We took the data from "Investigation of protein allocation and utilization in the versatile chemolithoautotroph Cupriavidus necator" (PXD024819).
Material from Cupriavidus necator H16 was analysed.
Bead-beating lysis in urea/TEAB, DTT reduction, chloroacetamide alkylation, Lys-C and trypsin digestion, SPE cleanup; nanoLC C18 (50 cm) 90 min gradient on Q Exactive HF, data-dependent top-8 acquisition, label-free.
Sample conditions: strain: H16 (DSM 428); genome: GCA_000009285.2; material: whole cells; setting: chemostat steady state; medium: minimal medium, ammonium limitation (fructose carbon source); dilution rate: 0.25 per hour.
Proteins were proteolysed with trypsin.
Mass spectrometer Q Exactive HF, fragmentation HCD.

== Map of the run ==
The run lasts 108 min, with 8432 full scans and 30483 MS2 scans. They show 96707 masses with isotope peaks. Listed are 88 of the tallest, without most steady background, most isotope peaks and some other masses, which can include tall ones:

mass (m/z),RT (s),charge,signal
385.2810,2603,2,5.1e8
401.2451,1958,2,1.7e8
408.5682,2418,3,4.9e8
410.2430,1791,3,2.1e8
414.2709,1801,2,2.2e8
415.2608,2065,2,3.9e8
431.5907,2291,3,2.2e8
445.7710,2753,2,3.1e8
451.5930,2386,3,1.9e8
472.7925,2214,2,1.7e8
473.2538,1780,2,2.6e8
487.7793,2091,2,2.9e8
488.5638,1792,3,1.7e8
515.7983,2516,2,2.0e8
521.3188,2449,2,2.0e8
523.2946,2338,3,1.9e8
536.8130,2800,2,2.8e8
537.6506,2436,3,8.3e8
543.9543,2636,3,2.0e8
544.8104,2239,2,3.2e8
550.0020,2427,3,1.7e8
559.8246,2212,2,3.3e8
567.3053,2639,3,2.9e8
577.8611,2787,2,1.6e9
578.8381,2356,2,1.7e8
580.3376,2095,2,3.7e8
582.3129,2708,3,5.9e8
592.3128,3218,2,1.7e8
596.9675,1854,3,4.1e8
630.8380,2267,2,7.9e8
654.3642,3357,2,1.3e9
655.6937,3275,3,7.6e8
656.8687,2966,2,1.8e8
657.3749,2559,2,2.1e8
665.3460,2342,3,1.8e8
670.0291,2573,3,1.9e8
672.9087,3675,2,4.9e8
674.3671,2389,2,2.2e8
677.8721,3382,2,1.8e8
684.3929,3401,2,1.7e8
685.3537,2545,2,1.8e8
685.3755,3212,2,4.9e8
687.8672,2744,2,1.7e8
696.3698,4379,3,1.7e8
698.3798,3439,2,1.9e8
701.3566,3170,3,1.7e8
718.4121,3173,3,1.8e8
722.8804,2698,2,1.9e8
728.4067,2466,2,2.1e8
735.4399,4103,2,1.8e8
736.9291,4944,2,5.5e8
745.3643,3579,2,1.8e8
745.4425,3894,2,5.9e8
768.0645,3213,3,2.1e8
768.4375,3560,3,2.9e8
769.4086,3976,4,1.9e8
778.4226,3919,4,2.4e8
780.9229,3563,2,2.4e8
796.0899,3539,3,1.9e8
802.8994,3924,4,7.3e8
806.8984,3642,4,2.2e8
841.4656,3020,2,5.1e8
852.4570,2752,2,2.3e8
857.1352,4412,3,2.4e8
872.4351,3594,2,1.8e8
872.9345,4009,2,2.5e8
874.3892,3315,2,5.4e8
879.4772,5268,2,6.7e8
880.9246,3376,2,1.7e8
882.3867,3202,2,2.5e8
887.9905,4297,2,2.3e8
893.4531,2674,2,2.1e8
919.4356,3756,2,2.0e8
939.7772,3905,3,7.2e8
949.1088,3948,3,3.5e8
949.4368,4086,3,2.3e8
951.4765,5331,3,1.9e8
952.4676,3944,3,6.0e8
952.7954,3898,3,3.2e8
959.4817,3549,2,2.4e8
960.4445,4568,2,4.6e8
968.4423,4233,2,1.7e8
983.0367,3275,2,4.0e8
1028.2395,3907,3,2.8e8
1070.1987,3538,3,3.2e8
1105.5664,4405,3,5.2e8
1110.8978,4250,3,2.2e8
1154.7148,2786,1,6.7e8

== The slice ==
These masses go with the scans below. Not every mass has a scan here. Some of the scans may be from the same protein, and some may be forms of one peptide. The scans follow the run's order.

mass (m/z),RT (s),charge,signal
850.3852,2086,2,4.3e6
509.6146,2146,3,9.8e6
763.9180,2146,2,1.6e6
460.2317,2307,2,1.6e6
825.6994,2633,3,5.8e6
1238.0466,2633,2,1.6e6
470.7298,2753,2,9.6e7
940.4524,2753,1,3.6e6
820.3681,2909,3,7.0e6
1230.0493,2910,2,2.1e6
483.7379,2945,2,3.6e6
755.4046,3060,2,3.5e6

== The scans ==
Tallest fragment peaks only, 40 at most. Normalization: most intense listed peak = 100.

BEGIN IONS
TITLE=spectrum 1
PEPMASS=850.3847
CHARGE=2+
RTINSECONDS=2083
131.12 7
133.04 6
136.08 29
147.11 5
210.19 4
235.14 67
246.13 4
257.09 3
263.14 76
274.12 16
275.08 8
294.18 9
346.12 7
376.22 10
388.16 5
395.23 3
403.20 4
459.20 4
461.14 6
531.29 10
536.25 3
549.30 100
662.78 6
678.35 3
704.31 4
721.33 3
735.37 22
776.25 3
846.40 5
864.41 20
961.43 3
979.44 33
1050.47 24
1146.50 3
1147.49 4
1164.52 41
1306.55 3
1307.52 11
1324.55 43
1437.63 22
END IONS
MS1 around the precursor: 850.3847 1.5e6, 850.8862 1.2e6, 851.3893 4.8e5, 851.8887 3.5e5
Possible sequences:
1) YVIC(+57.02)NADEGEPGTFK: 99%
From: NAD-reducing hydrogenase HoxS subunit alpha (hoxF, P22317)
Assignments: 133.04 C(cam) immonium; 136.08 Y immonium; 147.11 y1; 235.14 a2; 246.13 internal-IC(+57.02)-CO; 263.14 b2; 274.12 internal-IC(+57.02); 275.08 internal-C(+57.02)N; 294.18 y2; 346.12 internal-C(+57.02)NA; 376.22 b3; 388.16 internal-IC(+57.02)N; 395.23 y3; 403.20 internal-PGTF; 459.20 internal-IC(+57.02)NA; 461.14 internal-C(+57.02)NAD; 531.29 y5-H2O; 536.25 b4; 549.30 y5; 662.78 y12^2+; 678.35 y6; 704.31 b6-NH3; 721.33 b6; 735.37 y7; 846.40 y8-H2O; 864.41 y8; 961.43 y9-H2O; 979.44 y9; 1050.47 y10; 1146.50 y11-H2O; 1147.49 y11-NH3; 1164.52 y11; 1306.55 y12-H2O; 1307.52 y12-NH3; 1324.55 y12; 1437.63 y13

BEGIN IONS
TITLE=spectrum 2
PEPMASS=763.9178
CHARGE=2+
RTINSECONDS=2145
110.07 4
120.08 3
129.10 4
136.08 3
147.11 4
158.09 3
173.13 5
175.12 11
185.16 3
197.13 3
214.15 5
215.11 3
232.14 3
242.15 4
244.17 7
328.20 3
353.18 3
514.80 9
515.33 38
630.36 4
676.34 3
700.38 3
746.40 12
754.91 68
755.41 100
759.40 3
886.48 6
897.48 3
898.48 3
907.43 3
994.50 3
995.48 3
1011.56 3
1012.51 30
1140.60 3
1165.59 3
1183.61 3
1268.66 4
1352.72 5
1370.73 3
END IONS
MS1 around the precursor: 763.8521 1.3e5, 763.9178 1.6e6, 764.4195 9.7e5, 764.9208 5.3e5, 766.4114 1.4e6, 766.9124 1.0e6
Possible sequences:
1) QLQELREDGLLGR: 99%
From: NAD-reducing hydrogenase HoxS subunit alpha (hoxF, P22317)
Assignments: 158.09 y1-NH3; 175.12 y1; 214.15 a2; 215.11 y2-NH3; 232.14 y2; 242.15 b2; 328.20 y3-NH3; 353.18 b3-NH3; 514.80 y9^2+; 515.33 y5; 630.36 y6; 754.91 parent-H2O^2+; 755.41 parent-NH3^2+; 759.40 y7; 897.48 b7; 898.48 y8-NH3; 994.50 b8-H2O; 995.48 b8-NH3; 1011.56 y9-NH3; 1012.51 b8; 1140.60 y10-NH3; 1165.59 b10-NH3; 1268.66 y11-NH3; 1352.72 b12

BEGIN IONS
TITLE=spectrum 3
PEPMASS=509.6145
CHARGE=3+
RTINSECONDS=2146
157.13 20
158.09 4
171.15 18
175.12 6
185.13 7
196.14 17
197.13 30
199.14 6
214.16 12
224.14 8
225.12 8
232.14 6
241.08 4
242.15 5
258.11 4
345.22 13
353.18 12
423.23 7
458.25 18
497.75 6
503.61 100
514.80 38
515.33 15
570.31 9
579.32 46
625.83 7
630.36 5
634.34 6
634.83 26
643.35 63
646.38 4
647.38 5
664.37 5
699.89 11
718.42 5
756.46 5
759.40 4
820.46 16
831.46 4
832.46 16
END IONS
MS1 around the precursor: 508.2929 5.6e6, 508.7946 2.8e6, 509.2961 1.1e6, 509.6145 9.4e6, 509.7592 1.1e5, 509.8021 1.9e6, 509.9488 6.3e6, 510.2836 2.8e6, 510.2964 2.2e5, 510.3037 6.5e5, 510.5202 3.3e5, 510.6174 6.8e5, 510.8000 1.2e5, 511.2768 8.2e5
Same neutral mass as scan 2, at another charge and at about the same time. Shared peaks include scan 2's b2, y1, y2, y5, y6, y7 and y9^2+.
Possible sequences:
1) QLQELREDGLLGR: 99%
From: NAD-reducing hydrogenase HoxS subunit alpha (hoxF, P22317)
Assignments: 158.09 y1-NH3; 175.12 y1; 214.16 a2; 224.14 b2-H2O; 225.12 b2-NH3; 232.14 y2; 242.15 b2; 258.11 internal-QE; 345.22 y3; 353.18 b3-NH3; 458.25 y8^2+; 497.75 b8-H2O^2+; 503.61 parent-H2O^3+; 514.80 y9^2+; 515.33 y5; 570.31 y10-H2O^2+; 579.32 y10^2+; 630.36 y6; 634.34 y11-H2O^2+; 634.83 y11-NH3^2+; 643.35 y11^2+; 699.89 y12^2+; 759.40 y7

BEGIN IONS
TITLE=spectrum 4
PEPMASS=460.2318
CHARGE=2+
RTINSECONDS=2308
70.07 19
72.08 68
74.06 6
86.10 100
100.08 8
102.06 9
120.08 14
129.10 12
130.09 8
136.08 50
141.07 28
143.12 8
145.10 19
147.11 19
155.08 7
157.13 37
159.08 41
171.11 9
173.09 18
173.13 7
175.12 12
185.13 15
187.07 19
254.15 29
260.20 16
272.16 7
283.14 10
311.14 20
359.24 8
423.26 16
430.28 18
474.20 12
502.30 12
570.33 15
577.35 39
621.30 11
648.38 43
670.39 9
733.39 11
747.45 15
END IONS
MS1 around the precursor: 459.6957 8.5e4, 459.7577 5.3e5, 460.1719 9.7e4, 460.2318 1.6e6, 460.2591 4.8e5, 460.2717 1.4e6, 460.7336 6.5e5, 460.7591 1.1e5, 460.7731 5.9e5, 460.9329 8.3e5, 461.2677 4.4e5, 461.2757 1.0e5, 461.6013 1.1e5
Possible sequences:
1) GEYFYLK: 99%
From: NAD-reducing hydrogenase HoxS subunit alpha (hoxF, P22317)
Assignments: 86.10 L/I immonium; 102.06 E immonium; 120.08 F immonium; 129.10 y1-H2O; 130.09 y1-NH3; 136.08 Y immonium; 147.11 y1; 159.08 a2; 187.07 b2; 260.20 y2; 423.26 y3; 474.20 internal-YFY; 570.33 y4; 733.39 y5
Likely also present: ATVAFALAR, 2+, precursor 460.27. Ions: 173.09 b2; 175.12 y1; 272.16 b3; 359.24 y3; 430.28 y4; 577.35 y5; 648.38 y6; 747.45 y7

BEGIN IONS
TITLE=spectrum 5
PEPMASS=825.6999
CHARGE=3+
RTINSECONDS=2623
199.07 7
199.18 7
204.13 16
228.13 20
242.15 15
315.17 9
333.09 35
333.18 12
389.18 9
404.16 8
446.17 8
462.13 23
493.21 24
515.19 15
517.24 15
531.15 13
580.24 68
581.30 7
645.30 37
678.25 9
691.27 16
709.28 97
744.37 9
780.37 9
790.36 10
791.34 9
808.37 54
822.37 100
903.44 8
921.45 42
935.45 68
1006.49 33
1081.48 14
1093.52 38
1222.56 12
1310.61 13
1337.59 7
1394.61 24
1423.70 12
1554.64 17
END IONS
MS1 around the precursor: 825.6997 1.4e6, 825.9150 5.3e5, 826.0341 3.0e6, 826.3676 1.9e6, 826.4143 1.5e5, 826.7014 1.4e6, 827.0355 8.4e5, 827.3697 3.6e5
Possible sequences:
1) IQM(+15.99)GAGAYIC(+57.02)GDESALIESC(+57.02)EGK: 99%
From: NAD-reducing hydrogenase HoxS subunit alpha (hoxF, P22317)
Assignments: 204.13 y2; 242.15 b2; 315.17 y3-H2O; 333.09 internal-C(+57.02)GD; 333.18 y3; 389.18 b3; 404.16 internal-QM(+15.99)GA; 446.17 internal-IC(+57.02)GD; 462.13 internal-C(+57.02)GDE; 493.21 y4; 517.24 b5; 580.24 y5; 581.30 b7-CH4SO; 645.30 b7; 691.27 y6-H2O; 709.28 y6; 744.37 b8-CH4SO; 780.37 a8; 790.36 b8-H2O; 791.34 b8-NH3; 808.37 b8; 822.37 y7; 903.44 b9-H2O; 921.45 b9; 935.45 y8; 1006.49 y9; 1081.48 b10; 1093.52 y10; 1222.56 y11; 1337.59 y12; 1394.61 y13; 1554.64 y14

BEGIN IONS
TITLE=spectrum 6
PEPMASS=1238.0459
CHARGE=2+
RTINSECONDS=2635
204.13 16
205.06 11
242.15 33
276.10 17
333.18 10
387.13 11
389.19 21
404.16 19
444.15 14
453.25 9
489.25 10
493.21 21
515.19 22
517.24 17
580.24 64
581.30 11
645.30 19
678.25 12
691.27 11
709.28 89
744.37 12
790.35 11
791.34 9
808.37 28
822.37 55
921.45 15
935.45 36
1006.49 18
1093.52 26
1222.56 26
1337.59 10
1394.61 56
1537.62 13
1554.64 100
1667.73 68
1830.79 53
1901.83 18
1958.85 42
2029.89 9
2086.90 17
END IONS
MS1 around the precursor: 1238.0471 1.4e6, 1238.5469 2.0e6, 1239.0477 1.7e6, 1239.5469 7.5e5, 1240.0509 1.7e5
The same neutral mass as scan 5, in a different charge state and at about the same time. Recurring here: that scan's y7, y8, y9, y10, y11, y12, y13 and y14.
Possible sequences:
1) IQM(+15.99)GAGAYIC(+57.02)GDESALIESC(+57.02)EGK: 99%
From: NAD-reducing hydrogenase HoxS subunit alpha (hoxF, P22317)
Assignments: 204.13 y2; 205.06 internal-M(+15.99)G; 242.15 b2; 276.10 internal-QM(+15.99); 333.18 y3; 389.19 b3; 404.16 internal-QM(+15.99)GA; 453.25 b5-CH4SO; 489.25 a5; 493.21 y4; 517.24 b5; 580.24 y5; 581.30 b7-CH4SO; 645.30 b7; 691.27 y6-H2O; 709.28 y6; 744.37 b8-CH4SO; 790.35 b8-H2O; 791.34 b8-NH3; 808.37 b8; 822.37 y7; 921.45 b9; 935.45 y8; 1006.49 y9; 1093.52 y10; 1222.56 y11; 1337.59 y12; 1394.61 y13; 1537.62 y14-NH3; 1554.64 y14; 1667.73 y15; 1830.79 y16; 1901.83 y17; 1958.85 y18; 2029.89 y19; 2086.90 y20

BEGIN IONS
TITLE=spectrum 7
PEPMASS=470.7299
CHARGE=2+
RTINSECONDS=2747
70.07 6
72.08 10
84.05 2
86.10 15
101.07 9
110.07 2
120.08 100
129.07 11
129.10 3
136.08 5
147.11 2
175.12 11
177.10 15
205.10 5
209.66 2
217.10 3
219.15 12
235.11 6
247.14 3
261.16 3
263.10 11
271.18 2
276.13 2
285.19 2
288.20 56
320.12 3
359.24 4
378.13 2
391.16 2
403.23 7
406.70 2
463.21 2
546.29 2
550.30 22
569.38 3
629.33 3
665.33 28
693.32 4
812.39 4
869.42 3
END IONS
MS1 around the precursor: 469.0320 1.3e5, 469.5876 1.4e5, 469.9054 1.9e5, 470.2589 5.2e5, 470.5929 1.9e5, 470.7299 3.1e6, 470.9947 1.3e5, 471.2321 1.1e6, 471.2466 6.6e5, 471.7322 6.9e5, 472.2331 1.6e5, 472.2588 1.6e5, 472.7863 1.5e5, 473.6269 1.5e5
Possible sequences:
1) AGFDFDIR: 99%
From: NAD-reducing hydrogenase HoxS subunit alpha (hoxF, P22317)
Assignments: 86.10 L/I immonium; 101.07 a2; 120.08 F immonium; 129.07 b2; 175.12 y1; 177.10 internal-GF-CO; 205.10 internal-GF; 235.11 internal-FD-CO; 263.10 internal-FD; 271.18 y2-NH3; 276.13 b3; 288.20 y2; 320.12 internal-GFD; 378.13 internal-DFD; 391.16 b4; 403.23 y3; 406.70 y6^2+; 550.30 y4; 665.33 y5; 812.39 y6; 869.42 y7

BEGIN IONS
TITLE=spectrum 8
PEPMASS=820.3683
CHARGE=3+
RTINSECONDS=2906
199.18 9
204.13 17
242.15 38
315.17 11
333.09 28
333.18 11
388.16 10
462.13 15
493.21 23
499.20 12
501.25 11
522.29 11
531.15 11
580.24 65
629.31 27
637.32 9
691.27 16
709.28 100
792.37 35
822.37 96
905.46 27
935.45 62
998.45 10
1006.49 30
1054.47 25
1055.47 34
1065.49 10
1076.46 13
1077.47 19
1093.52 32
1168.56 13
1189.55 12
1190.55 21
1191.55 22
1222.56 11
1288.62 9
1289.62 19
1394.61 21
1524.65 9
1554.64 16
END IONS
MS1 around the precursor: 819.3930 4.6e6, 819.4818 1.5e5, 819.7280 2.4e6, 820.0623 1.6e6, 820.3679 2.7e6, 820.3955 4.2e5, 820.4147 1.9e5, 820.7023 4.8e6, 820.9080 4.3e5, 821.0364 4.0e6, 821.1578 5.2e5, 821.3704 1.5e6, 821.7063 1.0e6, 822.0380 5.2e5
Against scan 6, the neutral mass is about 15.99 Da lighter. Recurring here: scan 6's y6, y7, y8, y9, y10, y11, y13 and y14. Shifted by that mass: that scan's b5 to 501.25, b7 to 629.31, b8 to 792.37, b9 to 905.46.
Possible sequences:
1) IQMGAGAYIC(+57.02)GDESALIESC(+57.02)EGK: 99%
From: NAD-reducing hydrogenase HoxS subunit alpha (hoxF, P22317)
Assignments: 204.13 y2; 242.15 b2; 315.17 y3-H2O; 333.09 internal-C(+57.02)GD; 333.18 y3; 388.16 internal-QMGA; 462.13 internal-C(+57.02)GDE; 493.21 y4; 501.25 b5; 580.24 y5; 629.31 b7; 691.27 y6-H2O; 709.28 y6; 792.37 b8; 822.37 y7; 905.46 b9; 935.45 y8; 1006.49 y9; 1065.49 b10; 1093.52 y10; 1222.56 y11; 1394.61 y13; 1524.65 b15; 1554.64 y14

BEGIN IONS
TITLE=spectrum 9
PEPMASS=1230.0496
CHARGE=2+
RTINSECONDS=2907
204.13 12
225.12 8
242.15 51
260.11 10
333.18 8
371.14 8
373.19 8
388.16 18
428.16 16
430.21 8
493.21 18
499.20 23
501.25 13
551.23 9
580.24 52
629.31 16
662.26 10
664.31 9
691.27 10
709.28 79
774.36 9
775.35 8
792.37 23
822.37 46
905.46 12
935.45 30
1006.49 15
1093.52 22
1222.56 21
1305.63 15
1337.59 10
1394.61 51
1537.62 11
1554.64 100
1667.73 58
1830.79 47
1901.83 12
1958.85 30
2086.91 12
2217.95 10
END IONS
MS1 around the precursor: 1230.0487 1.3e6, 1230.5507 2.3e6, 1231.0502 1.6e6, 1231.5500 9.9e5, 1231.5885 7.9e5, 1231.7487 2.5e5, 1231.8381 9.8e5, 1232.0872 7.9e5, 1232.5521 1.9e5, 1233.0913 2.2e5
The same neutral mass as scan 8, at another charge and at about the same time. Shared peaks include scan 8's y6, y7, y8, y9, y10, y11, y13 and y14.
Possible sequences:
1) IQMGAGAYIC(+57.02)GDESALIESC(+57.02)EGK: 99%
From: NAD-reducing hydrogenase HoxS subunit alpha (hoxF, P22317)
Assignments: 204.13 y2; 225.12 b2-NH3; 242.15 b2; 260.11 internal-QM; 333.18 y3; 373.19 b3; 388.16 internal-QMGA; 430.21 b4; 493.21 y4; 501.25 b5; 580.24 y5; 629.31 b7; 691.27 y6-H2O; 709.28 y6; 774.36 b8-H2O; 775.35 b8-NH3; 792.37 b8; 822.37 y7; 905.46 b9; 935.45 y8; 1006.49 y9; 1093.52 y10; 1222.56 y11; 1337.59 y12; 1394.61 y13; 1537.62 y14-NH3; 1554.64 y14; 1667.73 y15; 1830.79 y16; 1901.83 y17; 1958.85 y18; 2086.91 y20; 2217.95 y21

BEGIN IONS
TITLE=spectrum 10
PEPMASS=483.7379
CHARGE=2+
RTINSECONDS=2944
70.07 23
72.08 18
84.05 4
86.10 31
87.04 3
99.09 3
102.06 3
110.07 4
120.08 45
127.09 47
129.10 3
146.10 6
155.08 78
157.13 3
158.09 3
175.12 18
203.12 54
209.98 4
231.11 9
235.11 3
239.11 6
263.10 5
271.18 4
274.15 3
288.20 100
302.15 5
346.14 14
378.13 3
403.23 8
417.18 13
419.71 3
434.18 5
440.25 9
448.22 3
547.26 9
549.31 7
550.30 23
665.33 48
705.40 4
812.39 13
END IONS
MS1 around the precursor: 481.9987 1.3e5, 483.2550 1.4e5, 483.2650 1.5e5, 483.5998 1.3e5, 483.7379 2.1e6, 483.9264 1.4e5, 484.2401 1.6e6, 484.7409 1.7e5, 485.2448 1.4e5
Relative to scan 7, the neutral mass is about 26.02 Da heavier. The peaks in common include that scan's y1, y2, y3, y4, y5 and y6. Moved by the same mass: that scan's b2 to 155.08, b3 to 302.15, b4 to 417.18.
Possible sequences:
1) (+26.02)-AGFDFDIR: 85%
From: NAD-reducing hydrogenase HoxS subunit alpha (hoxF, P22317)
Assignments: 70.07 a1; 86.10 L/I immonium; 120.08 F immonium; 127.09 a2; 155.08 b2; 158.09 y1-NH3; 175.12 y1; 235.11 internal-FD-CO; 263.10 internal-FD; 271.18 y2-NH3; 274.15 a3; 288.20 y2; 302.15 b3; 378.13 internal-DFD; 403.23 y3; 417.18 b4; 550.30 y4; 665.33 y5; 812.39 y6

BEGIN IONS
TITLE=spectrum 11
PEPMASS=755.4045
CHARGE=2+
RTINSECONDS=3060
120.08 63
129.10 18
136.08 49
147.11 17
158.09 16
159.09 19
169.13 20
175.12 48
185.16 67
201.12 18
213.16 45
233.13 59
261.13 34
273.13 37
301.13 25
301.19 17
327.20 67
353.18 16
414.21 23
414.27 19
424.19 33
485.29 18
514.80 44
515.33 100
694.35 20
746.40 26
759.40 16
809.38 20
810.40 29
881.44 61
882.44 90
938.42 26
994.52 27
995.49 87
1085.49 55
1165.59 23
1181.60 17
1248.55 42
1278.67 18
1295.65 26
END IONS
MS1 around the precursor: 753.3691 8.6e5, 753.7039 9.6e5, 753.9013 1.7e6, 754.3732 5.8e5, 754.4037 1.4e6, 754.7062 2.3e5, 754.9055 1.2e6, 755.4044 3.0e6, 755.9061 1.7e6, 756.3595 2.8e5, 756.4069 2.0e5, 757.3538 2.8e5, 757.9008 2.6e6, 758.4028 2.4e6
Relative to scan 2, this peptide measures about 17.03 Da lighter. Shared peaks include scan 2's y1, y5, y7 and y9^2+. Shifted by that mass: scan 2's b8 to 995.49.
Possible sequences:
1) (-17.03)-QLQELREDGLLGR: 99%
From: NAD-reducing hydrogenase HoxS subunit alpha (hoxF, P22317)
Assignments: 158.09 y1-NH3; 175.12 y1; 353.18 b3; 514.80 y9^2+; 515.33 y5; 746.40 parent-H2O^2+; 759.40 y7; 995.49 b8; 1165.59 b10; 1278.67 b11

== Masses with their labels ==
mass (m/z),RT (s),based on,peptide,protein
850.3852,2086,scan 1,YVIC(+57.02)NADEGEPGTFK,hoxF
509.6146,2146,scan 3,QLQELREDGLLGR,hoxF
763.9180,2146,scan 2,QLQELREDGLLGR,hoxF
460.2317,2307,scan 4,GEYFYLK,hoxF
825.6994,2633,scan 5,IQM(+15.99)GAGAYIC(+57.02)GDESALIESC(+57.02)EGK,hoxF
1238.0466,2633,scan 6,IQM(+15.99)GAGAYIC(+57.02)GDESALIESC(+57.02)EGK,hoxF
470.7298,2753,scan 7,AGFDFDIR,hoxF
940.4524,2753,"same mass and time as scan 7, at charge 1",AGFDFDIR,hoxF
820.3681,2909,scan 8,IQMGAGAYIC(+57.02)GDESALIESC(+57.02)EGK,hoxF
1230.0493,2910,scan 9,IQMGAGAYIC(+57.02)GDESALIESC(+57.02)EGK,hoxF
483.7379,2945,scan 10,(+26.02)-AGFDFDIR,hoxF
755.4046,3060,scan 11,(-17.03)-QLQELREDGLLGR,hoxF

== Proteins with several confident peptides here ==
- Scans 1, 2, 3, 4, 5, 6, 7, 8, 9, 10 and 11: 5 peptides of NAD-reducing hydrogenase HoxS subunit alpha (hoxF, P22317). These scans cover residues 243-257, 291-297, 303-315 and 321-351 of its 602 residues.